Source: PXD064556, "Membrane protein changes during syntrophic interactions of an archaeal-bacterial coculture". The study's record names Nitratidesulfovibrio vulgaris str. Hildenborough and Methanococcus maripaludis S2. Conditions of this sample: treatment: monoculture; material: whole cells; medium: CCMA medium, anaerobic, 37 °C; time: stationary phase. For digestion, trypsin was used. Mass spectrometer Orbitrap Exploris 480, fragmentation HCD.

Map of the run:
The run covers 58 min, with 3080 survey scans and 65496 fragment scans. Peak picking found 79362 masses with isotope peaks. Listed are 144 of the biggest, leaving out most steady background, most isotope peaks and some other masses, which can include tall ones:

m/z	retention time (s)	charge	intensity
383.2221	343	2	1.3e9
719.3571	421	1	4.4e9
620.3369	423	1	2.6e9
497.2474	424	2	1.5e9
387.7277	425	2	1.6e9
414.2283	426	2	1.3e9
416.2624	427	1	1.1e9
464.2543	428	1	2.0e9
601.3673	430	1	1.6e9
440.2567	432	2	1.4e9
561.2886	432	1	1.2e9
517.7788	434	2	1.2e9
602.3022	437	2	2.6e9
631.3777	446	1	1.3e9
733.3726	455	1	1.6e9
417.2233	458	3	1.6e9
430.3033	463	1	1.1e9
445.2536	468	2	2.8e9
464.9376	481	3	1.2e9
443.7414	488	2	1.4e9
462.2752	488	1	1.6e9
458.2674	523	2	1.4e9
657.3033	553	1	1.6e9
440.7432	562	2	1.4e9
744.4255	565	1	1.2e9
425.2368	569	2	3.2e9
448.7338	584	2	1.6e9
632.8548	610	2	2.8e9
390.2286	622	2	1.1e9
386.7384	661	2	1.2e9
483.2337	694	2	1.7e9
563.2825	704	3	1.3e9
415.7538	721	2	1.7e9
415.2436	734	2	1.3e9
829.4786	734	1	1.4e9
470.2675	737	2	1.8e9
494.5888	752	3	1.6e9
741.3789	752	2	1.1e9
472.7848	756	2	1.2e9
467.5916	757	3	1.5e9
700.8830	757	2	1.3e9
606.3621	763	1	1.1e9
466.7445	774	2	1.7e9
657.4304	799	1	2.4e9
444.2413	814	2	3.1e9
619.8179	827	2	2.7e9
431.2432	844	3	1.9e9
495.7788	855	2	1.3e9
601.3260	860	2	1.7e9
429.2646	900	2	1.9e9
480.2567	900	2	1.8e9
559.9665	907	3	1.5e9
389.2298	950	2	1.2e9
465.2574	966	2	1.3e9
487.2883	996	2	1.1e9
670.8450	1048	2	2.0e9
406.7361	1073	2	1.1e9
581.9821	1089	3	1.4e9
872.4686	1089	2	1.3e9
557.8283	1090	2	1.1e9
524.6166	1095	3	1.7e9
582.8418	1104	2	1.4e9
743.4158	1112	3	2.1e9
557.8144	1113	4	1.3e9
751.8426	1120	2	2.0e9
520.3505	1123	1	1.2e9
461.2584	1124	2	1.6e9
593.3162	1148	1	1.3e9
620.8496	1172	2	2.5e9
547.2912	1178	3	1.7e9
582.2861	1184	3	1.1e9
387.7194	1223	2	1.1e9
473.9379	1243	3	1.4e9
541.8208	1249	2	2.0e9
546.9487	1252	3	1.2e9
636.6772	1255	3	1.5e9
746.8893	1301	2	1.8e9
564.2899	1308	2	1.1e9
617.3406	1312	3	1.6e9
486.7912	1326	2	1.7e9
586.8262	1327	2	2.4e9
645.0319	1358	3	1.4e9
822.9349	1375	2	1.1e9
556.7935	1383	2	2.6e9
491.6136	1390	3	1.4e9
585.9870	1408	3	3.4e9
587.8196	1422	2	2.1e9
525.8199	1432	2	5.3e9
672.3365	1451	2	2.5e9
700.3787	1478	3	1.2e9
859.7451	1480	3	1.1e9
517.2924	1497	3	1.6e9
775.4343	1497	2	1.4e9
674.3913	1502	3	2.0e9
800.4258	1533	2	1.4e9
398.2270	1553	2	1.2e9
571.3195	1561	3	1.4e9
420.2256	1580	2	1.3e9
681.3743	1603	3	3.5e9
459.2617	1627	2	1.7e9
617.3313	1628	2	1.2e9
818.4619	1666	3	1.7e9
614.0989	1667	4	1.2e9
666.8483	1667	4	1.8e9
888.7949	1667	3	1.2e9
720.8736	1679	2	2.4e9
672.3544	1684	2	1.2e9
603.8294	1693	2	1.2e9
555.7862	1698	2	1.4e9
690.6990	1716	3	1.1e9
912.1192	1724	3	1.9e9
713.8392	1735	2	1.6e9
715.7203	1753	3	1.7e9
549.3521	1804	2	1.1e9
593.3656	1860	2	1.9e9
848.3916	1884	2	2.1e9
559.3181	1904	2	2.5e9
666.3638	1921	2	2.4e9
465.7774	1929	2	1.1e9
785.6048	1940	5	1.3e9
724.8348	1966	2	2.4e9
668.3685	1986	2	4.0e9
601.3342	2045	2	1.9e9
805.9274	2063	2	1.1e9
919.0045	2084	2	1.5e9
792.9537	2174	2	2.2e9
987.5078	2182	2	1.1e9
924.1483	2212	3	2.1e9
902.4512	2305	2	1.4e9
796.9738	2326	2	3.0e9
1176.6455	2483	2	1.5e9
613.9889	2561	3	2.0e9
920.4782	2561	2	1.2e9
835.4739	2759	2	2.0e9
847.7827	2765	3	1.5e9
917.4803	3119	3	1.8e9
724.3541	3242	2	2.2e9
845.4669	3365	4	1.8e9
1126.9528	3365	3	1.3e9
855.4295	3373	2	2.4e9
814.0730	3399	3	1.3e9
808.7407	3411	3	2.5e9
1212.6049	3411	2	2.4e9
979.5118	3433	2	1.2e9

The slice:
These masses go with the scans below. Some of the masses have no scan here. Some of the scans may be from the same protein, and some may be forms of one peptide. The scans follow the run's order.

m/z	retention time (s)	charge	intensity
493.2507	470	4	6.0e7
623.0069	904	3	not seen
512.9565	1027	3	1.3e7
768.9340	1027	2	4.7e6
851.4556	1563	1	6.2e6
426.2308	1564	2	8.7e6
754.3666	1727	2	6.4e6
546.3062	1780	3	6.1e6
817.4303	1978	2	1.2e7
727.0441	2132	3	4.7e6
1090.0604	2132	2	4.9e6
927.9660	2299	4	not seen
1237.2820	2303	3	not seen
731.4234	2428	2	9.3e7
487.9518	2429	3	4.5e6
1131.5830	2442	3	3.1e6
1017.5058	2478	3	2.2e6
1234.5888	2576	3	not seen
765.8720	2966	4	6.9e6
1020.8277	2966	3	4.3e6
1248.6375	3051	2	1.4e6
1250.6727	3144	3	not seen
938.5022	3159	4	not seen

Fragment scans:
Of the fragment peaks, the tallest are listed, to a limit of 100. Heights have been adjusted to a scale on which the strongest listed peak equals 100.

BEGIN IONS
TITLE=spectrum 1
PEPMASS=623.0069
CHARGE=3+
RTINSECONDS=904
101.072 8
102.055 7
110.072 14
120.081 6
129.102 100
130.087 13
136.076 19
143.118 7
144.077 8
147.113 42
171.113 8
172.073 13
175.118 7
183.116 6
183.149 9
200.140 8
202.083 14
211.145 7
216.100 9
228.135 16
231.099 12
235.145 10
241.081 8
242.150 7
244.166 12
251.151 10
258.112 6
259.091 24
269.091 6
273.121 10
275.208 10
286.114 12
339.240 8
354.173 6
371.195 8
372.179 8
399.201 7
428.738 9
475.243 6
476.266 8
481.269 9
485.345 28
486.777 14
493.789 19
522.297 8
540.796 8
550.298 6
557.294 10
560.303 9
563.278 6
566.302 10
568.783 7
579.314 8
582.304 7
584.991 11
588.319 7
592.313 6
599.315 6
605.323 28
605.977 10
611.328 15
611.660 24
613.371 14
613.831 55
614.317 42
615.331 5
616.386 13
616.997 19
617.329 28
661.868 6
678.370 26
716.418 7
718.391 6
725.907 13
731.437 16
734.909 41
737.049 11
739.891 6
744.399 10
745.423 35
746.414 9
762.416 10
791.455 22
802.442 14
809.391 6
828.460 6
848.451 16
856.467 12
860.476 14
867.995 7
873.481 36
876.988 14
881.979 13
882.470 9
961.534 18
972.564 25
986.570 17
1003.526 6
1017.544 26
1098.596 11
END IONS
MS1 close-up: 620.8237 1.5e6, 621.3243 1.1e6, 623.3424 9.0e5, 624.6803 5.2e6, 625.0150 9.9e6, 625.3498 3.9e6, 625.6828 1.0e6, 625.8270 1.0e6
Assignment: NGNIIKEHTEILRSDK (0.99)
Interpreted peaks: 102.055 = Imm-E, 110.072 = Imm-H, 129.102 = y1-H2O, 130.087 = y1-NH3, 144.077 = a2, 147.113 = y1, 172.073 = b2, 269.091 = b3-NH3, 286.114 = b3, 399.201 = b4, 481.269 = y8++, 540.796 = y9-H2O++, 568.783 = b10++, 584.991 = y15+++, 605.323 = y10-H2O++, 614.317 = y10++, 616.997 = p-H2O+++, 617.329 = p-NH3+++, 678.370 = y11++, 725.907 = y12-H2O++, 731.437 = y6, 734.909 = y12++, 791.455 = y13++, 860.476 = y7, 867.995 = y15-H2O++, 876.988 = y15++, 961.534 = y8, 1098.596 = y9

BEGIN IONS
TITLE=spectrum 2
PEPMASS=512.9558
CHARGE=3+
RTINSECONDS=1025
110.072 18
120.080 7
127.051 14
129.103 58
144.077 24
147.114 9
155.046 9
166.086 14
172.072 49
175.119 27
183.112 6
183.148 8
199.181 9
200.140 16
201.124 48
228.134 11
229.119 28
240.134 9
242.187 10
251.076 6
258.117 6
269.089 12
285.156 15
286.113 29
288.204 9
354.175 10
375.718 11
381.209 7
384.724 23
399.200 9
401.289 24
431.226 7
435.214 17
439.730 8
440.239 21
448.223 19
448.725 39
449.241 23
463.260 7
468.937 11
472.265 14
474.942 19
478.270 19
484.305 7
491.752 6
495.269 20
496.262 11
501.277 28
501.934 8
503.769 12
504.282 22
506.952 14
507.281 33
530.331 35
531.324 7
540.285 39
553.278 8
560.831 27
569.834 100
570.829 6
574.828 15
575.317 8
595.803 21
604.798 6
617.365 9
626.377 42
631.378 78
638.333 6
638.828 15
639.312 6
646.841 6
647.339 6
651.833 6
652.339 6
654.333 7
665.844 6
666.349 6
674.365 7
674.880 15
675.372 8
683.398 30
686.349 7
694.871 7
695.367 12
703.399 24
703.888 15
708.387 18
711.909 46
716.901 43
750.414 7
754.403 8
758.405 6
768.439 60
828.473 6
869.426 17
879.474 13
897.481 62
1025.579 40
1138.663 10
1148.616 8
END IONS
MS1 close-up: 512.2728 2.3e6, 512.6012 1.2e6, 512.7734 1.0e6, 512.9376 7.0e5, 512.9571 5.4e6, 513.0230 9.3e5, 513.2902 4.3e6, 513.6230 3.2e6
Against scan 1, the neutral mass is about 330.15 Da lighter. Recurring here: that scan's b2, b3 and b4. Shifted by that mass, divided by the ion's charge: that scan's y6 to 401.289 (y3 here), y7 to 530.331 (y4 here), y8 to 631.378 (y5 here), y9 to 768.439 (y6 here), y10++ to 449.241 (y7++ here).
Assignment: NGNIIKEHTEILR (0.99)
Interpreted peaks: 110.072 = Imm-H, 144.077 = a2, 155.046 = b2-NH3, 172.072 = b2, 175.119 = y1, 200.140 = internal-NI-CO, 228.134 = internal-NI, 242.187 = internal-IK, 269.089 = b3-NH3, 285.156 = internal-GNI, 286.113 = b3, 288.204 = y2, 375.718 = y6-H2O++, 384.724 = y6++, 399.200 = b4, 401.289 = y3, 440.239 = y7-H2O++, 449.241 = y7++, 474.942 = y12+++, 495.269 = b9-H2O++, 504.282 = y8-H2O++, 506.952 = p-H2O+++, 507.281 = p-NH3+++, 530.331 = y4, 560.831 = y9-H2O++, 569.834 = y9++, 617.365 = y10-H2O++, 626.377 = y10++, 631.378 = y5, 674.880 = y11-NH3++, 683.398 = y11++, 703.399 = y12-NH3++, 711.909 = y12++, 768.439 = y6, 879.474 = y7-H2O, 897.481 = y7, 1025.579 = y8, 1138.663 = y9

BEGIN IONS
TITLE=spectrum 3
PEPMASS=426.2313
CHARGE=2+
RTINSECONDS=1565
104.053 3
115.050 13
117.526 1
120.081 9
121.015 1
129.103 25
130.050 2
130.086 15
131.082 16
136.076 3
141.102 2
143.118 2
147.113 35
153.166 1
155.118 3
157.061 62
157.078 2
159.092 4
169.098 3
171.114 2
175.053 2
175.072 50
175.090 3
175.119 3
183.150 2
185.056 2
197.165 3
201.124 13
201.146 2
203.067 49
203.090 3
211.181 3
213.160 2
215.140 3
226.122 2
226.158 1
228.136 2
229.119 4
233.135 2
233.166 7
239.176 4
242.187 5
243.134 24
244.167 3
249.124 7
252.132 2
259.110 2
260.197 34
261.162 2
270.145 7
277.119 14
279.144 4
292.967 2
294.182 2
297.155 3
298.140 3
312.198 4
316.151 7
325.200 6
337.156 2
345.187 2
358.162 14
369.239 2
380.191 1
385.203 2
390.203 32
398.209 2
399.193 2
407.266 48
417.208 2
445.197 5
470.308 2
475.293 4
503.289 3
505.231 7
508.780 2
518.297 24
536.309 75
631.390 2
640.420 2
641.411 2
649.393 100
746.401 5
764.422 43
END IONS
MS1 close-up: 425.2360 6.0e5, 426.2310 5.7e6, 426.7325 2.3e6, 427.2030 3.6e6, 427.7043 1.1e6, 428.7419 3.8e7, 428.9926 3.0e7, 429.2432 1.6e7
Assignment: SDIEFLK (0.99)
Interpreted peaks: 120.081 = Imm-F, 129.103 = y1-H2O, 130.086 = y1-NH3, 147.113 = y1, 175.072 = a2, 185.056 = b2-H2O, 201.124 = internal-DI-CO, 203.067 = b2, 215.140 = internal-IE-CO, 229.119 = internal-DI, 233.166 = internal-FL-CO, 242.187 = y2-H2O, 243.134 = internal-IE, 249.124 = internal-EF-CO, 259.110 = internal-EF-H2O, 260.197 = y2, 261.162 = internal-FL, 277.119 = internal-EF, 298.140 = b3-H2O, 316.151 = b3, 325.200 = y5++, 358.162 = internal-DIE, 390.203 = internal-IEF, 407.266 = y3, 445.197 = b4, 503.289 = internal-IEFL, 505.231 = internal-DIEF, 518.297 = y4-H2O, 536.309 = y4, 649.393 = y5, 764.422 = y6

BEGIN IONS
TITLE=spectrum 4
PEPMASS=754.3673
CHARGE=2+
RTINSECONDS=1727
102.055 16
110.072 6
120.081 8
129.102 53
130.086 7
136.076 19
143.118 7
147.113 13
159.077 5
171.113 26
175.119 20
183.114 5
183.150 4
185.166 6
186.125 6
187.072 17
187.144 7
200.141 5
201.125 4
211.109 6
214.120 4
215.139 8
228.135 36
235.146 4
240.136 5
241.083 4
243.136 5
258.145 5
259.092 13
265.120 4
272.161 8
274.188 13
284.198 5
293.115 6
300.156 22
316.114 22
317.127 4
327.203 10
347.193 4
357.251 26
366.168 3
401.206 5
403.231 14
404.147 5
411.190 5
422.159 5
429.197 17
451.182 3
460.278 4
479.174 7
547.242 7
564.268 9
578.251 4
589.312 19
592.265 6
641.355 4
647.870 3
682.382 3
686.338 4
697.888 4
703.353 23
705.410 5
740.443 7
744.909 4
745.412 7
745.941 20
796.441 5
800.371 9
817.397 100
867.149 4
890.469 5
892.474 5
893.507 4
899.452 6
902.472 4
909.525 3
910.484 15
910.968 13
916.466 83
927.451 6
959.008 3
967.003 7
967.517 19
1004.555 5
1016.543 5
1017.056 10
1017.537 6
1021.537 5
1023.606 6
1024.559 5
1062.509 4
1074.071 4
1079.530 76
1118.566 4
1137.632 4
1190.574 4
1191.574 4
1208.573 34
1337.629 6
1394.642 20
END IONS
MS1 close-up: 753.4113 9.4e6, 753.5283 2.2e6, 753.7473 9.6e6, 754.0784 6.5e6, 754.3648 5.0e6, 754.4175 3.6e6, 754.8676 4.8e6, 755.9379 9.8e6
Assignment: LGEEYVNNWEVR (0.99)
Interpreted peaks: 102.055 = Imm-E, 136.076 = Imm-Y, 143.118 = a2, 159.077 = internal-GE-CO, 171.113 = b2, 175.119 = y1, 186.125 = internal-VN-CO, 187.072 = internal-GE, 214.120 = internal-VN, 241.083 = internal-EE-H2O, 259.092 = internal-EE, 265.120 = internal-EY-CO, 272.161 = a3, 274.188 = y2, 293.115 = internal-EY, 300.156 = b3, 316.114 = internal-GEE, 401.206 = a4, 403.231 = y3, 404.147 = internal-EEY-H2O, 411.190 = b4-H2O, 422.159 = internal-EEY, 429.197 = b4, 564.268 = a5, 589.312 = y4, 592.265 = b5, 703.353 = y5, 800.371 = y6-NH3, 817.397 = y6, 916.466 = y7, 1062.509 = y8-NH3, 1079.530 = y8, 1208.573 = y9, 1394.642 = y11
Apparently also in the isolation window: LNVLNDGGKTKDIGMLELAEK [z=3] - 147.113 = y1, 228.135 = b2, 327.203 = b3, 347.193 = y3, 460.278 = y4, 890.469 = y8

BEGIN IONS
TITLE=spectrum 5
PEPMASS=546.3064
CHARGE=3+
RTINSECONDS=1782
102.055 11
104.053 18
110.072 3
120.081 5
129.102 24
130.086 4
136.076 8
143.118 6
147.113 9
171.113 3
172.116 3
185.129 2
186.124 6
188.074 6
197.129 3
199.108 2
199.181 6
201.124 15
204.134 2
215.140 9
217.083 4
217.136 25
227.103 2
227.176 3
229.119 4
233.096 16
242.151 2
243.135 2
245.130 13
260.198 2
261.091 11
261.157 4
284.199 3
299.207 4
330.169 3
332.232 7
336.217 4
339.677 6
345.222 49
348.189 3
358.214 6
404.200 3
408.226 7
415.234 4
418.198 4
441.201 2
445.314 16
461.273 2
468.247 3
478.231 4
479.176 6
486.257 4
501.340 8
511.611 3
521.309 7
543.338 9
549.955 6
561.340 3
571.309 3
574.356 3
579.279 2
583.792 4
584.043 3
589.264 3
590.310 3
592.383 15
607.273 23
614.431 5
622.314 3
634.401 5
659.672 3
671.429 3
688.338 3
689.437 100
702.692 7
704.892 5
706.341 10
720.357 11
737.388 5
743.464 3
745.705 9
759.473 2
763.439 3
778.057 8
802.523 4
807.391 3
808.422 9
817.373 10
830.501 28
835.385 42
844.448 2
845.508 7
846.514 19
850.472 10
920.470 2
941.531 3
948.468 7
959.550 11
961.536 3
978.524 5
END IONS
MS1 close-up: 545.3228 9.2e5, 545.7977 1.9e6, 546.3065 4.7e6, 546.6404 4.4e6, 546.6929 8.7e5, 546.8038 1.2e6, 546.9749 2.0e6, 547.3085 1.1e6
Assignment: DLKEGYEIPFLGKK (0.99)
Interpreted peaks: 102.055 = Imm-E, 120.081 = Imm-F, 129.102 = y1-H2O, 130.086 = y1-NH3, 136.076 = Imm-Y, 147.113 = y1, 201.124 = a2, 229.119 = b2, 299.207 = internal-LGK, 332.232 = y3, 345.222 = y6++, 358.214 = internal-IPF, 415.234 = internal-PFLG, 418.198 = b7++, 445.314 = y4, 468.247 = b4-H2O, 478.231 = internal-KEGY, 479.176 = internal-EGYE, 486.257 = b4, 592.383 = y5, 688.338 = b6-H2O, 689.437 = y6, 704.892 = y12++, 706.341 = b6, 737.388 = b13-NH3++, 802.523 = y7, 807.391 = a7, 817.373 = b7-H2O, 835.385 = b7, 920.470 = a8, 948.468 = b8

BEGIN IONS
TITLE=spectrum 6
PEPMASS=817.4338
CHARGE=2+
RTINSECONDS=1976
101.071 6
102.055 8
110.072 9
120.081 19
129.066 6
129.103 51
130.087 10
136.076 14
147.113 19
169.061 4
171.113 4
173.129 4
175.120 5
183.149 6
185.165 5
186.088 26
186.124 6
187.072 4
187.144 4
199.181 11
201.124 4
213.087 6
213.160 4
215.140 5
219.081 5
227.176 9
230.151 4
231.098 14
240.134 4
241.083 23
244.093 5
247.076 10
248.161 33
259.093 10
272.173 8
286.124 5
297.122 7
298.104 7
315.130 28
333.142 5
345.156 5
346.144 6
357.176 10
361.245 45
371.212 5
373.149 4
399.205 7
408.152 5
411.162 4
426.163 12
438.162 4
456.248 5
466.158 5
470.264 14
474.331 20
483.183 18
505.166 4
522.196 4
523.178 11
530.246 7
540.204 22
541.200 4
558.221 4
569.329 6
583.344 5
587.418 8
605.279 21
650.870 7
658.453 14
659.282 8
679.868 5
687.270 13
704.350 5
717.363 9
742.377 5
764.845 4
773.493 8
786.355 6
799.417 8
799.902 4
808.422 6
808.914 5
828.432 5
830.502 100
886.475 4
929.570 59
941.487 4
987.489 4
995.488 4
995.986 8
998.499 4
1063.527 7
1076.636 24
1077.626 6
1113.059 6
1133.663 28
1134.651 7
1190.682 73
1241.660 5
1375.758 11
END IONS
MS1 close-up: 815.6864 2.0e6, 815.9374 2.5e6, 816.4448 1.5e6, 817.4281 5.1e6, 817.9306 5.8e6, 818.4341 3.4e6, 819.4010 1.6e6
Assignment: EEGQGGFVGDALIITK (0.90)
Interpreted peaks: 101.071 = Imm-Q, 102.055 = a1, 120.081 = Imm-F, 129.103 = y1-H2O, 130.087 = y1-NH3, 147.113 = y1, 169.061 = internal-EG-H2O, 186.088 = internal-GQ, 187.072 = internal-EG, 187.144 = internal-IT-CO, 199.181 = internal-LI-CO, 215.140 = internal-IT, 227.176 = internal-LI, 230.151 = y2-H2O, 231.098 = a2, 241.083 = b2-H2O, 244.093 = internal-GDA, 248.161 = y2, 259.093 = b2, 297.122 = internal-EGQ-H2O, 298.104 = b3-H2O, 315.130 = internal-EGQ, 357.176 = internal-GDAL, 361.245 = y3, 426.163 = b4-H2O, 474.331 = y4, 483.183 = b5-H2O, 540.204 = b6-H2O, 558.221 = b6, 587.418 = y5, 650.870 = y13-H2O++, 658.453 = y6, 679.868 = y14-NH3++, 687.270 = b7-H2O, 808.422 = p-H2O++, 808.914 = p-NH3++, 830.502 = y8, 929.570 = y9, 1076.636 = y10, 1133.663 = y11, 1190.682 = y12, 1375.758 = y14

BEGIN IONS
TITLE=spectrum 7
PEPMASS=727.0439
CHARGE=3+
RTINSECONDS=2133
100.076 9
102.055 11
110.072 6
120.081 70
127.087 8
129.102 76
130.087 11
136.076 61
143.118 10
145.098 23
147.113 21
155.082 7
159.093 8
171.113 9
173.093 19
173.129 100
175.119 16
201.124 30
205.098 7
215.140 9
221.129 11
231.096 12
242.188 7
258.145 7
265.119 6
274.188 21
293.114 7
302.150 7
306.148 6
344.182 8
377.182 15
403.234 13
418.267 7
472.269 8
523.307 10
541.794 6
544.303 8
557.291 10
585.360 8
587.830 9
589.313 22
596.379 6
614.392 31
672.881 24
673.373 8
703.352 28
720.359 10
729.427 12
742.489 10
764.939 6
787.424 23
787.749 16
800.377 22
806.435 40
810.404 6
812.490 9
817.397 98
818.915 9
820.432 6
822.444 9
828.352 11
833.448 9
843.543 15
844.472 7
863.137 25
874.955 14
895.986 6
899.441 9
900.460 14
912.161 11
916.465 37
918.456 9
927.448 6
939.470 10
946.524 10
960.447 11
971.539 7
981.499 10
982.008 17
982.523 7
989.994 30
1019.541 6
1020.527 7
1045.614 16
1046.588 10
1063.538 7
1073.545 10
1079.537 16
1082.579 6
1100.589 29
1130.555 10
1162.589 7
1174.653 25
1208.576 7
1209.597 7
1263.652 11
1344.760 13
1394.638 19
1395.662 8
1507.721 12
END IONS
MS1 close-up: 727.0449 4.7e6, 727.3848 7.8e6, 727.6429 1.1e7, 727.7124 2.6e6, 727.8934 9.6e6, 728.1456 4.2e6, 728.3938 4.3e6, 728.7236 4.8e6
Against scan 4, the neutral mass is about 671.39 Da heavier. Recurring here: scan 4's y3, y4, y5, y6, y7, y8, y9 and y11. Moved by the same mass: that scan's b3 to 971.539 (b9 here), b4 to 1100.589 (b10 here), b5 to 1263.652 (b11 here).
Assignment: SLTELKLGEEYVNNWEVR (0.99)
Interpreted peaks: 102.055 = Imm-E, 136.076 = Imm-Y, 143.118 = internal-LG-CO, 159.093 = Imm-W, 171.113 = internal-LG, 173.129 = a2, 175.119 = y1, 201.124 = b2, 215.140 = internal-LT, 231.096 = internal-TE, 242.188 = internal-LK, 265.119 = internal-EY-CO, 274.188 = y2, 293.114 = internal-EY, 344.182 = internal-LTE, 377.182 = internal-YVN, 403.234 = y3, 541.794 = b10-H2O++, 544.303 = b5, 589.313 = y4, 703.352 = y5, 800.377 = y6-NH3, 817.397 = y6, 874.955 = y14++, 899.441 = y7-NH3, 916.465 = y7, 939.470 = y15++, 971.539 = b9, 981.499 = y16-NH3++, 982.008 = y16-NH3++ isotope, 989.994 = y16++, 1079.537 = y8, 1082.579 = b10-H2O, 1100.589 = b10, 1208.576 = y9, 1263.652 = b11, 1394.638 = y11, 1507.721 = y12

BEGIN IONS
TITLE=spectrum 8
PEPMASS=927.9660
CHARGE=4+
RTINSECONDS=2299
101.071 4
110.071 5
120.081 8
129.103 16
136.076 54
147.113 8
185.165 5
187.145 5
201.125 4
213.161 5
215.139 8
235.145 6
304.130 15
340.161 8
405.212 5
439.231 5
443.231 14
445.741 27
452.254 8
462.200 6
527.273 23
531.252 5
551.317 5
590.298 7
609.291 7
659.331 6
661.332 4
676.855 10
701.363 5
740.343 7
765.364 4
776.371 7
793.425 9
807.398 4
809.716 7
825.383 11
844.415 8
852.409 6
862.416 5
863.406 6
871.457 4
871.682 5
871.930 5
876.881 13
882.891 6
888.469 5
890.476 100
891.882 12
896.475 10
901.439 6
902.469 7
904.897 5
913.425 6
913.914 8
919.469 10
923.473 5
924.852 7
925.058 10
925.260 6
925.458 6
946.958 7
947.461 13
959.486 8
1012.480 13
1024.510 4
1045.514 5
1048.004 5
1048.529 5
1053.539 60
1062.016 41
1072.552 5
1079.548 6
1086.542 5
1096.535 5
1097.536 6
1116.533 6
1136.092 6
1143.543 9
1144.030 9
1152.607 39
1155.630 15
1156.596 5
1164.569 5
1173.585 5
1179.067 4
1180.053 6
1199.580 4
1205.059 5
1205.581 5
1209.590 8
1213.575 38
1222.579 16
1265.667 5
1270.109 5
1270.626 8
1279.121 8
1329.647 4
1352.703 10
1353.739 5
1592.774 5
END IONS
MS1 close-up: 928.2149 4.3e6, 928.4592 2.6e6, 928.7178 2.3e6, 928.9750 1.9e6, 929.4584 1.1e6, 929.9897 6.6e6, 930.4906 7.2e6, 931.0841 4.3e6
Assignment: ITDSNKNAGSQTFDIGKDMVYASIVYPNQVSAFK (0.99)
Interpreted peaks: 101.071 = Imm-Q, 120.081 = Imm-F, 129.103 = y1-H2O, 136.076 = Imm-Y, 147.113 = y1, 185.165 = internal-IV-CO, 187.145 = a2, 201.125 = internal-SI, 213.161 = internal-IV, 215.139 = b2, 340.161 = internal-PNQ, 405.212 = internal-VSAF, 439.231 = internal-PNQV, 445.741 = y8++, 452.254 = y4, 527.273 = y9++, 551.317 = y5, 609.291 = b12++, 659.331 = b6, 676.855 = y12++, 740.343 = b14++, 793.425 = y7, 825.383 = b16++, 844.415 = b8, 890.476 = y8, 901.439 = b9, 923.473 = p-H2O++++, 946.958 = b18++, 947.461 = b18++ isotope, 1012.480 = b19++, 1053.539 = y9, 1062.016 = b20++, 1086.542 = b30+++, 1116.533 = b11, 1143.543 = b21++, 1152.607 = y10, 1164.569 = y21-NH3++, 1179.067 = b22++, 1199.580 = b12-H2O, 1213.575 = b23-H2O++, 1222.579 = b23++, 1270.109 = b24-H2O++, 1270.626 = b24-NH3++, 1279.121 = b24++, 1352.703 = y12, 1592.774 = b15

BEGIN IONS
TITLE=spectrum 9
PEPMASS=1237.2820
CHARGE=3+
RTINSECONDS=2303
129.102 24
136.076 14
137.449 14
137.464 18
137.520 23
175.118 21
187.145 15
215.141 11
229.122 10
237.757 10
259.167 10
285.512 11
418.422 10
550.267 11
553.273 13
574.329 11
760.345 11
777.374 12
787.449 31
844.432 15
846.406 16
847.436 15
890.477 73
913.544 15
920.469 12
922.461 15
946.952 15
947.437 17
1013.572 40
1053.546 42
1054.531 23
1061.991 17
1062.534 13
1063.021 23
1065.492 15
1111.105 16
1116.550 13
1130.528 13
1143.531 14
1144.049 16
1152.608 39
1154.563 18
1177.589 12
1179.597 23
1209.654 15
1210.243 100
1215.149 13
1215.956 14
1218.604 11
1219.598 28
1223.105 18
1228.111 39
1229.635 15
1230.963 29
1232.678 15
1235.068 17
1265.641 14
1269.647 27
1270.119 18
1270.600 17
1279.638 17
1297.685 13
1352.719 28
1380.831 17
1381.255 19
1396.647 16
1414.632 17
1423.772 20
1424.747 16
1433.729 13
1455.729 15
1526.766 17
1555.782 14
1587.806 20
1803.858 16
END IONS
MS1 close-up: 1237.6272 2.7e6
Assignment: ITDSNKNAGSQTFDIGKDMVYASIVYPNQVSAFK isolated at M+1 (0.85)
Interpreted peaks: 129.102 = y1-H2O, 136.076 = Imm-Y, 187.145 = a2, 215.141 = b2, 844.432 = b8, 890.477 = y8, 946.952 = b18++, 1053.546 = y9, 1061.991 = b20++, 1143.531 = b21++, 1152.608 = y10, 1230.963 = p-H2O+++, 1270.119 = b24-H2O++, 1270.600 = b24-NH3++, 1352.719 = y12, 1423.772 = y13

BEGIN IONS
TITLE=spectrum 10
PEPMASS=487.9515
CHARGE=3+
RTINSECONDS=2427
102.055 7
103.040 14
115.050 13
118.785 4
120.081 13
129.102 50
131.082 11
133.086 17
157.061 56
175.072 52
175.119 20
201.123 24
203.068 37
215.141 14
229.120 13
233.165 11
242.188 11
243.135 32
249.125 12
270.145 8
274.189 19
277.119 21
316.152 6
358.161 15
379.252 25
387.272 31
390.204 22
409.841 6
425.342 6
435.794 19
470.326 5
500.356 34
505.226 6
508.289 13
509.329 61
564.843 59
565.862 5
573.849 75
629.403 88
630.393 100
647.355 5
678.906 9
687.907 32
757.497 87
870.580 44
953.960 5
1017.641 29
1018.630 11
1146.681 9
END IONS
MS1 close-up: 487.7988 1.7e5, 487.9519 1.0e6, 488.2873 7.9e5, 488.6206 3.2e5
Compared with scan 3, this peptide measures about 610.38 Da heavier. The peaks in common include scan 3's b2 and b3. Moved by the same mass, divided by the ion's charge: scan 3's y1 to 757.497 (y6 here), y2 to 870.580 (y7 here), y3 to 1017.641 (y8 here), y4 to 1146.681 (y9 here), y5++ to 630.393 (y10++ here).
Assignment: SDIEFLKELIVR (0.99)
Interpreted peaks: 102.055 = Imm-E, 120.081 = Imm-F, 175.072 = a2, 175.119 = y1, 201.123 = internal-DI-CO, 203.068 = b2, 215.141 = internal-IE-CO, 229.120 = internal-DI, 242.188 = internal-LK, 243.135 = internal-IE, 249.125 = internal-EF-CO, 274.189 = y2, 277.119 = internal-EF, 316.152 = b3, 358.161 = internal-DIE, 379.252 = y6++, 387.272 = y3, 390.204 = internal-IEF, 435.794 = y7++, 500.356 = y4, 509.329 = y8++, 564.843 = y9-H2O++, 573.849 = y9++, 629.403 = y5, 630.393 = y10++, 678.906 = y11-H2O++, 687.907 = y11++, 757.497 = y6, 870.580 = y7, 1017.641 = y8, 1146.681 = y9

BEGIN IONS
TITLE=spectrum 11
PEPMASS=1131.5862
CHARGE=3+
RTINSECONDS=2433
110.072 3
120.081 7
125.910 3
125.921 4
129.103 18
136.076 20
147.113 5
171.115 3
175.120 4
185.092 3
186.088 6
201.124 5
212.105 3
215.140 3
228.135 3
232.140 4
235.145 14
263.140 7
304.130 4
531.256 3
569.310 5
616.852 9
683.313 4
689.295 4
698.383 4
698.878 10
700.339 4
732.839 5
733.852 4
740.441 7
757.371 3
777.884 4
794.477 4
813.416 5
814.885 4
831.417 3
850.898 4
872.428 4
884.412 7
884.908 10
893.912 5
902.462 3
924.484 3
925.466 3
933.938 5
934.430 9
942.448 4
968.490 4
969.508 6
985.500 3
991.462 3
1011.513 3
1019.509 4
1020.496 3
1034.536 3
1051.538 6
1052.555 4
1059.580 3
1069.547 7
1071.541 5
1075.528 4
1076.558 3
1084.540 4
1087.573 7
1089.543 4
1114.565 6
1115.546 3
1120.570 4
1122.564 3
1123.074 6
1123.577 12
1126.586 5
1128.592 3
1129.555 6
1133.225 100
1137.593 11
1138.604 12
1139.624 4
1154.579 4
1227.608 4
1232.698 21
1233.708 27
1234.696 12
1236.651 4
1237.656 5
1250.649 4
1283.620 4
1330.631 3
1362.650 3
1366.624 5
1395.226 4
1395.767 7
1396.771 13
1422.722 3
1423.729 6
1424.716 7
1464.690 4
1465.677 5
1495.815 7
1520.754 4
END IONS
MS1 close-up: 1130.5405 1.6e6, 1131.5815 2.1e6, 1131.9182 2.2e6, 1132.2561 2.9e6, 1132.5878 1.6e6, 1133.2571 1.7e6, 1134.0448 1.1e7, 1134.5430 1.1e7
Assignment: NAGSQTFDIGKDMVYASIVYPNQVSAFKLTK (0.90)
Interpreted peaks: 120.081 = Imm-F, 129.103 = y1-H2O, 136.076 = Imm-Y, 147.113 = y1, 186.088 = b2, 616.852 = y11++, 683.313 = b13++, 689.295 = b7-NH3, 698.383 = y12++, 732.839 = b14++, 794.477 = y7, 884.412 = b17-H2O++, 884.908 = b17-NH3++, 934.430 = b9, 991.462 = b10, 1128.592 = y20-H2O++, 1129.555 = b21++, 1137.593 = y20++, 1232.698 = y11, 1233.708 = y11 isotope, 1395.767 = y12, 1396.771 = y12 isotope, 1464.690 = b14

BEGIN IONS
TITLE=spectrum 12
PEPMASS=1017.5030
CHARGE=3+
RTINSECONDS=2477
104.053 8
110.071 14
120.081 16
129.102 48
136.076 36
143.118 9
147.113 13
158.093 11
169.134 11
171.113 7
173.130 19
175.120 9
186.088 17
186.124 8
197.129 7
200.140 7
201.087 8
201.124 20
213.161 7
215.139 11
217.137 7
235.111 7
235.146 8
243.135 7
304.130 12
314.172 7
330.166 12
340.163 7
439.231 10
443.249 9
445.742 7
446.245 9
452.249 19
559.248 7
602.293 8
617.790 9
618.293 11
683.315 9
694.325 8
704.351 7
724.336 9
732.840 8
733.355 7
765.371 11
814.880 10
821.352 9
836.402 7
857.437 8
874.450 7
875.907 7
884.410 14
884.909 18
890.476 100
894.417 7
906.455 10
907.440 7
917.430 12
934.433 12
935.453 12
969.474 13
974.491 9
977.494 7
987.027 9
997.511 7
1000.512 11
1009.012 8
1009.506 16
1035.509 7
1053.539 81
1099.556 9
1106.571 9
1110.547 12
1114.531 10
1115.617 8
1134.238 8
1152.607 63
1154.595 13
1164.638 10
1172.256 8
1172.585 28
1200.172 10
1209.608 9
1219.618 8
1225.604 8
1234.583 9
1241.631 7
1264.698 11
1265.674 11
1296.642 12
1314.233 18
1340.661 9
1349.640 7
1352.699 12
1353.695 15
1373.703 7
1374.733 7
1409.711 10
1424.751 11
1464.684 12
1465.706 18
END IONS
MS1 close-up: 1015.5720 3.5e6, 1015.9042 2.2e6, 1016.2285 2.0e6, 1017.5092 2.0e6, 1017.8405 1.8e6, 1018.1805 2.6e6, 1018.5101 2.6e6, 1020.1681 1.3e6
Against scan 11, this peptide measures about 342.25 Da lighter. Shared peaks include scan 11's b2, b9, b13++, b14, b14++ and y1. Moved by the same mass: that scan's y12 to 1053.539 (y9 here).
Assignment: NAGSQTFDIGKDMVYASIVYPNQVSAFK (0.99)
Interpreted peaks: 104.053 = Imm-M, 120.081 = Imm-F, 129.102 = y1-H2O, 136.076 = Imm-Y, 143.118 = internal-IG-CO, 147.113 = y1, 158.093 = a2, 171.113 = internal-IG, 173.130 = internal-SI-CO, 186.088 = b2, 186.124 = internal-GK, 201.124 = internal-SI, 213.161 = internal-IV, 340.163 = internal-PNQ, 439.231 = internal-PNQV, 445.742 = y8++, 452.249 = y4, 559.248 = b6, 617.790 = b12++, 618.293 = b12++ isotope, 683.315 = b13++, 724.336 = b14-NH3++, 732.840 = b14++, 821.352 = b8, 884.410 = b17-H2O++, 884.909 = b17-NH3++, 890.476 = y8, 934.433 = b9, 1035.509 = y9-H2O, 1053.539 = y9, 1106.571 = y20-H2O++, 1152.607 = y10, 1234.583 = b12, 1265.674 = y11, 1464.684 = b14

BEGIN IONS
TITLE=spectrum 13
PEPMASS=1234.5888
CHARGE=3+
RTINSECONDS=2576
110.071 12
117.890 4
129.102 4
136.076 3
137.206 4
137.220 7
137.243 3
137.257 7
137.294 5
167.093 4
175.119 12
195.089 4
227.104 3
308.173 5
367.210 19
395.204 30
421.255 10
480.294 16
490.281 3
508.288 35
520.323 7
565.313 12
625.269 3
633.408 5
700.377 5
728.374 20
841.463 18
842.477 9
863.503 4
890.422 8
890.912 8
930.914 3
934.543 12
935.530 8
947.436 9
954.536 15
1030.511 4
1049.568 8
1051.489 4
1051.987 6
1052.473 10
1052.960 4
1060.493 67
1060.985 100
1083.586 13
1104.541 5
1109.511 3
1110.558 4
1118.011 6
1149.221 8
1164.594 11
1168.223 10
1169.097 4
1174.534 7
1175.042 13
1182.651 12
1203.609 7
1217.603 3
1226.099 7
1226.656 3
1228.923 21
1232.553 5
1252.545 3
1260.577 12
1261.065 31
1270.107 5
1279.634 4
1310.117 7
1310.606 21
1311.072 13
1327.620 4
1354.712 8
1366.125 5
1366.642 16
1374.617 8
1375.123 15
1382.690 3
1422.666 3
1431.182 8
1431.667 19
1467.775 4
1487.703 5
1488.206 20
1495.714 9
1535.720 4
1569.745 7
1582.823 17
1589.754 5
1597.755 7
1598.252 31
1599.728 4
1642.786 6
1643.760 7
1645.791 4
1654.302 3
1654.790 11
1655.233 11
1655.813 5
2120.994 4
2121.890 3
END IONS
Assignment: SLGHLGYLLEVGDIDPENHFESDDDATEIVFVR (0.90)
Interpreted peaks: 110.071 = Imm-H, 136.076 = Imm-Y, 167.093 = internal-GH-CO, 175.119 = y1, 195.089 = internal-GH, 227.104 = internal-PE, 308.173 = internal-LGH, 367.210 = a4, 395.204 = b4, 421.255 = y3, 480.294 = a5, 490.281 = b5-H2O, 508.288 = b5, 520.323 = y4, 565.313 = b6, 633.408 = y5, 700.377 = a7, 728.374 = b7, 841.463 = b8, 863.503 = y7, 890.422 = y15++, 934.543 = y8, 947.436 = y16++, 954.536 = b9, 1030.511 = b19++, 1049.568 = y9, 1051.489 = y18-H2O++, 1051.987 = y18-NH3++, 1060.493 = y18++, 1083.586 = b10, 1118.011 = y19++, 1164.594 = y10, 1174.534 = y20++, 1175.042 = y20++ isotope, 1182.651 = b11, 1228.923 = p-NH3+++, 1260.577 = y22++, 1261.065 = b23-NH3++, 1279.634 = y11, 1310.117 = y23++, 1354.712 = b13, 1366.125 = y24-NH3++, 1366.642 = y12, 1374.617 = y24++, 1375.123 = y24++ isotope, 1422.666 = y25-NH3++, 1431.182 = y25++, 1467.775 = b14, 1487.703 = y26++, 1495.714 = y13, 1582.823 = b15, 1597.755 = y28++, 1642.786 = y14, 1645.791 = y29-NH3++, 1654.302 = y29++, 1654.790 = y29++ isotope

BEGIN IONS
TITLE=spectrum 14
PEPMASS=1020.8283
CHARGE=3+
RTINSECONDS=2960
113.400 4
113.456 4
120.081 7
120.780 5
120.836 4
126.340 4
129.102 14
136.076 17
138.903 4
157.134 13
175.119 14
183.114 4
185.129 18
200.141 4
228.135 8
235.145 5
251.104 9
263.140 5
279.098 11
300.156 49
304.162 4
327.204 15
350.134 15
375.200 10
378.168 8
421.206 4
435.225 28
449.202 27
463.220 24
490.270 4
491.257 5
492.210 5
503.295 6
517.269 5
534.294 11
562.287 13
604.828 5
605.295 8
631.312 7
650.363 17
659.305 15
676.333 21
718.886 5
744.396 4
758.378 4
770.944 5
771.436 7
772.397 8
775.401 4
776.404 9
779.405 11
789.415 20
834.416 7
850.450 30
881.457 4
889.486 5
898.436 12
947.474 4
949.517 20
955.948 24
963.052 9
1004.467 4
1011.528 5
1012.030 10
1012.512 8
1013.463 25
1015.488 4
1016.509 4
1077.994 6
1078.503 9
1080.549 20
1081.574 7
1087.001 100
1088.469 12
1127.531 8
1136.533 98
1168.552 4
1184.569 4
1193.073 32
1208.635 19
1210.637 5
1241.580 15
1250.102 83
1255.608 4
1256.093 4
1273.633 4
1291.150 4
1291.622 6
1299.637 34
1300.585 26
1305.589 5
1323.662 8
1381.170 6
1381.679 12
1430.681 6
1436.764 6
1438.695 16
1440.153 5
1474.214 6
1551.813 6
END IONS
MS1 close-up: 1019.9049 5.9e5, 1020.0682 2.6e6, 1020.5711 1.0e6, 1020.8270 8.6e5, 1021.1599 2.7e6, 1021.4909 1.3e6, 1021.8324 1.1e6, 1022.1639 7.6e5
Assignment: IADYVNLVFDDEDDLDKMVAEFKAER (0.99)
Interpreted peaks: 120.081 = Imm-F, 136.076 = Imm-Y, 157.134 = a2, 175.119 = y1, 185.129 = b2, 200.141 = internal-KA, 228.135 = internal-NL, 235.145 = internal-YV-CO, 251.104 = internal-DY-CO, 263.140 = internal-YV, 279.098 = internal-DY, 300.156 = b3, 304.162 = y2, 327.204 = internal-VNL, 350.134 = internal-ADY, 375.200 = y3, 378.168 = internal-DYV, 435.225 = a4, 449.202 = internal-ADYV, 463.220 = b4, 490.270 = internal-YVNL, 492.210 = internal-DYVN, 503.295 = y4, 534.294 = a5, 562.287 = b5, 604.828 = y10++, 650.363 = y5, 659.305 = b6-NH3, 676.333 = b6, 718.886 = y12++, 772.397 = b7-NH3, 776.404 = y13++, 779.405 = y6, 789.415 = b7, 850.450 = y7, 898.436 = y15++, 949.517 = y8, 955.948 = y16++, 1004.467 = y17-H2O++, 1013.463 = y17++, 1077.994 = y18-H2O++, 1078.503 = y18-H2O++ isotope, 1080.549 = y9, 1087.001 = y18++, 1127.531 = y19-H2O++, 1136.533 = y19++, 1184.569 = y20-NH3++, 1193.073 = y20++, 1208.635 = y10, 1241.580 = y21-NH3++, 1250.102 = y21++, 1299.637 = y22++, 1323.662 = y11, 1381.170 = y23++, 1381.679 = y23++ isotope, 1436.764 = y12, 1438.695 = y24++, 1474.214 = y25++, 1551.813 = y13

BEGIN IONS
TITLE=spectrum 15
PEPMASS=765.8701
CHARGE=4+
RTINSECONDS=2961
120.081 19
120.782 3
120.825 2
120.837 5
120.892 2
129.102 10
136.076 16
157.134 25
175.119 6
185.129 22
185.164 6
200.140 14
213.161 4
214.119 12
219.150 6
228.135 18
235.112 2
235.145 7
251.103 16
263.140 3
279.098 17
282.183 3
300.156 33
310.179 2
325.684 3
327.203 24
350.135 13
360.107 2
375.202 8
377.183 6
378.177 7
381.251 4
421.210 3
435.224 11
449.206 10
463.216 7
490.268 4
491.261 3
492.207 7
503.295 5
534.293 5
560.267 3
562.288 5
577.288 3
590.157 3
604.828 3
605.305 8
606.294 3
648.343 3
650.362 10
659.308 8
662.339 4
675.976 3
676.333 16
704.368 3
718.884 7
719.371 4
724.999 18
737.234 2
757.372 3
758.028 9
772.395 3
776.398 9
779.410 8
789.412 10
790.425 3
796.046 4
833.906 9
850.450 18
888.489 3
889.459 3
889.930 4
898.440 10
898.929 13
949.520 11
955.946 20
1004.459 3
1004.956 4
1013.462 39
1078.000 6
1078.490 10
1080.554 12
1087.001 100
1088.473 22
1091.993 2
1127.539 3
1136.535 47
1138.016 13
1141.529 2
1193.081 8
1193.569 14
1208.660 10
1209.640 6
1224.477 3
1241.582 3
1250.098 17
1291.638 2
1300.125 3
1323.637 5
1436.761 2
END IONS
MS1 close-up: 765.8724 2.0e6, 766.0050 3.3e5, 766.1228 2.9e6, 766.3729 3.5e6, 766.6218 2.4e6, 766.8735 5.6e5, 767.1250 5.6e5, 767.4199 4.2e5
The same neutral mass as scan 14, in a different charge state and at about the same time. Recurring here: scan 14's y13++, y15++, y16++, y17++, y18++, y19++, y20++ and y21++.
Assignment: IADYVNLVFDDEDDLDKMVAEFKAER (0.99)
Interpreted peaks: 120.081 = Imm-F, 136.076 = Imm-Y, 157.134 = a2, 175.119 = y1, 185.129 = b2, 185.164 = internal-LV-CO, 200.140 = internal-KA, 213.161 = internal-LV, 214.119 = internal-VN, 228.135 = internal-NL, 235.145 = internal-YV-CO, 251.103 = internal-DY-CO, 263.140 = internal-YV, 279.098 = internal-DY, 300.156 = b3, 325.684 = y5++, 327.203 = internal-VNL, 350.135 = internal-ADY, 360.107 = internal-DDE, 375.202 = y3, 377.183 = internal-YVN, 435.224 = a4, 449.206 = internal-ADYV, 463.216 = b4, 490.268 = internal-YVNL, 492.207 = internal-DYVN, 503.295 = y4, 534.293 = a5, 562.288 = b5, 604.828 = y10++, 650.362 = y5, 659.308 = b6-NH3, 662.339 = y11++, 675.976 = y17+++, 676.333 = b6, 718.884 = y12++, 724.999 = y18+++, 758.028 = y19+++, 772.395 = b7-NH3, 776.398 = y13++, 779.410 = y6, 789.412 = b7, 833.906 = y14++, 850.450 = y7, 888.489 = b8, 889.930 = y15-NH3++, 898.440 = y15++, 949.520 = y8, 955.946 = y16++, 1004.459 = y17-H2O++, 1004.956 = y17-NH3++, 1013.462 = y17++, 1078.000 = y18-H2O++, 1078.490 = y18-NH3++, 1080.554 = y9, 1087.001 = y18++, 1127.539 = y19-H2O++, 1136.535 = y19++, 1141.529 = b20++, 1193.081 = y20++, 1208.660 = y10, 1241.582 = y21-NH3++, 1250.098 = y21++, 1436.761 = y12

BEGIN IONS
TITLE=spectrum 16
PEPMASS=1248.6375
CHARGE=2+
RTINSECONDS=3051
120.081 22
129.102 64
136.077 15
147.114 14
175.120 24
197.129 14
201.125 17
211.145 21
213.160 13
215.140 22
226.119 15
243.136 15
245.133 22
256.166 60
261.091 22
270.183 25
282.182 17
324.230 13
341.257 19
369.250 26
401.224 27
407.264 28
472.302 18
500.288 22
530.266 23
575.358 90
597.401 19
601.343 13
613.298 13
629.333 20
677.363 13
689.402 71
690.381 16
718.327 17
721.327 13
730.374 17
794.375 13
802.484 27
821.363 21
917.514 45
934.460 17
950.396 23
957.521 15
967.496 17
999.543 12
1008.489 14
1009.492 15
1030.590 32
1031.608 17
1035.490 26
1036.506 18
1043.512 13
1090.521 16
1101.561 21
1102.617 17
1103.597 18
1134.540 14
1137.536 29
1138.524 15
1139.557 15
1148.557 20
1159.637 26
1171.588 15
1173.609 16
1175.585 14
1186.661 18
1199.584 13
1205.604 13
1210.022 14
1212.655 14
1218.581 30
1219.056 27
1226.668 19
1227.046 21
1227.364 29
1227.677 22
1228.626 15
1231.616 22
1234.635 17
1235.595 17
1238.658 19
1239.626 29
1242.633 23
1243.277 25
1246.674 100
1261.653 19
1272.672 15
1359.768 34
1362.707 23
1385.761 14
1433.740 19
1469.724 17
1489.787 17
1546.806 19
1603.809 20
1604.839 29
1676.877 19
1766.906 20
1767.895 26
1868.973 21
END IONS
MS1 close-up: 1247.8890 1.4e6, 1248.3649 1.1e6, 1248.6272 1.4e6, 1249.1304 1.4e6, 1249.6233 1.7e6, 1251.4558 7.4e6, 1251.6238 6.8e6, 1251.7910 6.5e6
Assignment: VGVLMETYDEISEIDINPAFIK (0.99)
Interpreted peaks: 120.081 = Imm-F, 129.102 = a2, 136.077 = Imm-Y, 147.114 = y1, 256.166 = b3, 270.183 = internal-GVL, 341.257 = a4, 369.250 = b4, 401.224 = internal-GVLM, 407.264 = y3, 500.288 = b5, 575.358 = y5, 601.343 = a6, 629.333 = b6, 689.402 = y6, 730.374 = b7, 802.484 = y7, 917.514 = y8, 934.460 = y16++, 1008.489 = b9, 1009.492 = b9 isotope, 1030.590 = y9, 1159.637 = y10, 1239.626 = p-H2O++, 1246.674 = y11, 1359.768 = y12, 1603.809 = y14, 1766.906 = y15, 1767.895 = y15 isotope
Apparently also in the isolation window: TMDMDKVELATLLTNVSDVMNR [z=2] - 175.120 = y1, 721.327 = y6, 950.396 = b8, 1035.490 = y9, 1261.653 = y11, 1362.707 = y12, 1433.740 = y13

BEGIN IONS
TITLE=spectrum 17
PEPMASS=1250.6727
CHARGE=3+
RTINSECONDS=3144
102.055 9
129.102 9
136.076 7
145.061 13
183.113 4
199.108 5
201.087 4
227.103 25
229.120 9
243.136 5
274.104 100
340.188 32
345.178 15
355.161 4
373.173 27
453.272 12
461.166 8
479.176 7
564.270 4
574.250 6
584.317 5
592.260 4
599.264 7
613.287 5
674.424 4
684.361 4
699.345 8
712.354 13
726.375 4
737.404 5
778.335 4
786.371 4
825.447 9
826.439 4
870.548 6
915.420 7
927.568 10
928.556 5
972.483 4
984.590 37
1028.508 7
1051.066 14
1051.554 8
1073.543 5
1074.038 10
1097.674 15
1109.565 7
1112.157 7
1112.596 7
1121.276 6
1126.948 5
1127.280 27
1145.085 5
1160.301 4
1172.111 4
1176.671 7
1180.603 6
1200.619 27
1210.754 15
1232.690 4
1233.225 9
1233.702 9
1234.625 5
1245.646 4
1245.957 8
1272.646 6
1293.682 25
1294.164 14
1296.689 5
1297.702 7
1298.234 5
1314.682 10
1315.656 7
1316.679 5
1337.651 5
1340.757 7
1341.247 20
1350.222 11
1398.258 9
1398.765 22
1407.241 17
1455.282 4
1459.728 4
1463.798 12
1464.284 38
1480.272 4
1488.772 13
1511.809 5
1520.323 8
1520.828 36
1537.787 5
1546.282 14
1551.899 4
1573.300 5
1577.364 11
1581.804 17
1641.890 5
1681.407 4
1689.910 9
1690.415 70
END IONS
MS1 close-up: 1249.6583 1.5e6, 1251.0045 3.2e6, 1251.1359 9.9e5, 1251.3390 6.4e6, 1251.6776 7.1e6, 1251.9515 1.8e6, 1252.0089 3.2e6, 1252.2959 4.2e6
Assignment: SGEVPKIIMDSEIELDEADKNLILIGGPVANKLTK (0.90)
Interpreted peaks: 102.055 = Imm-E, 129.102 = y1-H2O, 145.061 = b2, 274.104 = b3, 345.178 = a4, 355.161 = b4-H2O, 373.173 = b4, 674.424 = y6, 870.548 = y8, 927.568 = y9, 984.590 = y10, 1097.674 = y11, 1210.754 = y12, 1340.757 = y25++, 1341.247 = y25++ isotope, 1398.258 = y26++, 1398.765 = y26++ isotope, 1455.282 = y27-NH3++, 1463.798 = y27++, 1480.272 = b28-H2O++, 1511.809 = y28-NH3++, 1520.323 = y28++

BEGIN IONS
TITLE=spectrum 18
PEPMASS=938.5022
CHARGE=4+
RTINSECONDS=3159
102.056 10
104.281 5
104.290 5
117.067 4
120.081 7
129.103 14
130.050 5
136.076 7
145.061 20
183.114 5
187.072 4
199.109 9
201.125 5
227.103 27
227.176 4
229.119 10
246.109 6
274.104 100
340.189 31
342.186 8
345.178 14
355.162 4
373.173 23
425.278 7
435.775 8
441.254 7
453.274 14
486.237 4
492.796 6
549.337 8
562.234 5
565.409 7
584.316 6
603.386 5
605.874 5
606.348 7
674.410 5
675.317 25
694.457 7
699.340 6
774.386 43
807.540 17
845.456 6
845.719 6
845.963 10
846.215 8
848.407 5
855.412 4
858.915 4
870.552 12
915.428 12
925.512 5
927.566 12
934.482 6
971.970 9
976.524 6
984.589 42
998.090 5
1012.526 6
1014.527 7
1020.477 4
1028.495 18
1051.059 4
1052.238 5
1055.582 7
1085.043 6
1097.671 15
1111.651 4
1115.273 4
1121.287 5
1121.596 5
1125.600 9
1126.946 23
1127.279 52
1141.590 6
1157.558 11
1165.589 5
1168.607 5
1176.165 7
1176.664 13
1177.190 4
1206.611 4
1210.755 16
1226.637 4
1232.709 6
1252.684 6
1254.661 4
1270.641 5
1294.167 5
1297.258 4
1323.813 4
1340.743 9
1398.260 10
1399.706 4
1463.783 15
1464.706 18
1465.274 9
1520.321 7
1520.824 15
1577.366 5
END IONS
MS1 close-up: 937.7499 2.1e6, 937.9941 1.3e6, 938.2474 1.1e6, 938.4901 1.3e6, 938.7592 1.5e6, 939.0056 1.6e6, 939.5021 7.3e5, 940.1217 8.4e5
Assignment: SGEVPEIIMDSEIELDEADKNLILIGGPVANKLTK (0.50); SGEVPEILMDSEIELDEADKNLILIGGPVANKLTK (0.50)
Interpreted peaks under the best match: 102.056 = Imm-E, 117.067 = a2, 129.103 = y1-H2O, 145.061 = b2, 246.109 = a3, 274.104 = b3, 340.189 = internal-PEI, 345.178 = a4, 355.162 = b4-H2O, 373.173 = b4, 435.775 = y8++, 453.274 = internal-PEII, 492.796 = y10++, 549.337 = y11++, 584.316 = internal-PEIIM, 603.386 = y5, 605.874 = y12++, 699.340 = internal-PEIIMD, 870.552 = y8, 927.566 = y9, 984.589 = y10, 1097.671 = y11, 1111.651 = y21++, 1126.946 = y31+++, 1127.279 = y31+++ isotope, 1168.607 = b33+++, 1176.165 = y22++, 1176.664 = y22++ isotope, 1210.755 = y12, 1232.709 = y23++, 1340.743 = y25++, 1398.260 = y26++, 1463.783 = y27++, 1520.321 = y28++, 1520.824 = y28++ isotope

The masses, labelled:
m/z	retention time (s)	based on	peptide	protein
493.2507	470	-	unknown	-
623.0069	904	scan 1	NGNIIKEHTEILRSDK	S-layer protein (TIGR01564 family) (Q6LZQ5)
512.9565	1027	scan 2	NGNIIKEHTEILR	S-layer protein (TIGR01564 family) (Q6LZQ5)
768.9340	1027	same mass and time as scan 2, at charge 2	NGNIIKEHTEILR	S-layer protein (TIGR01564 family) (Q6LZQ5)
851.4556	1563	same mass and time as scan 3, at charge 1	SDIEFLK	acd
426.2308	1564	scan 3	SDIEFLK	acd
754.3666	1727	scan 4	LGEEYVNNWEVR	S-layer protein (TIGR01564 family) (Q6LZQ5)
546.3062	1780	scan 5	DLKEGYEIPFLGKK	S-layer protein (TIGR01564 family) (Q6LZQ5)
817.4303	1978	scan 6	EEGQGGFVGDALIITK	acd
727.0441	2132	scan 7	SLTELKLGEEYVNNWEVR	S-layer protein (TIGR01564 family) (Q6LZQ5)
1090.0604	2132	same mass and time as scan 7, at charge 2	SLTELKLGEEYVNNWEVR	S-layer protein (TIGR01564 family) (Q6LZQ5)
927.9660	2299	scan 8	ITDSNKNAGSQTFDIGKDMVYASIVYPNQVSAFK	S-layer protein (TIGR01564 family) (Q6LZQ5)
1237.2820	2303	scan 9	ITDSNKNAGSQTFDIGKDMVYASIVYPNQVSAFK isolated at M+1	S-layer protein (TIGR01564 family) (Q6LZQ5)
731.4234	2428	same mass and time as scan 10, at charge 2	SDIEFLKELIVR	acd
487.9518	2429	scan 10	SDIEFLKELIVR	acd
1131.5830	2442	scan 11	NAGSQTFDIGKDMVYASIVYPNQVSAFKLTK	S-layer protein (TIGR01564 family) (Q6LZQ5)
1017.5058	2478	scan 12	NAGSQTFDIGKDMVYASIVYPNQVSAFK	S-layer protein (TIGR01564 family) (Q6LZQ5)
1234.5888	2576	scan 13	SLGHLGYLLEVGDIDPENHFESDDDATEIVFVR	S-layer protein (TIGR01564 family) (Q6LZQ5)
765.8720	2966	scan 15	IADYVNLVFDDEDDLDKMVAEFKAER	S-layer protein (TIGR01564 family) (Q6LZQ5)
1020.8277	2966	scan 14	IADYVNLVFDDEDDLDKMVAEFKAER	S-layer protein (TIGR01564 family) (Q6LZQ5)
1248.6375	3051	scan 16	VGVLMETYDEISEIDINPAFIK	acd
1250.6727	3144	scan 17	SGEVPKIIMDSEIELDEADKNLILIGGPVANKLTK	a variant or close relative of S-layer protein (TIGR01564 family) (Q6LZQ5)
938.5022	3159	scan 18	SGEVPEIIMDSEIELDEADKNLILIGGPVANKLTK (I or L uncertain)	S-layer protein (TIGR01564 family) (Q6LZQ5)

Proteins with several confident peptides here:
- Scans 1, 2, 4, 5, 7, 8, 9, 11, 12, 13, 14, 15, 17 and 18: 12 peptides of S-layer protein (TIGR01564 family) (MMP0569, Q6LZQ5) or of its close relatives.
- Scans 3, 6, 10 and 16: 4 peptides of acetate--CoA ligase (ADP-forming) (acd, Q6M0L7). These scans cover residues 653-702 of its 702 residues.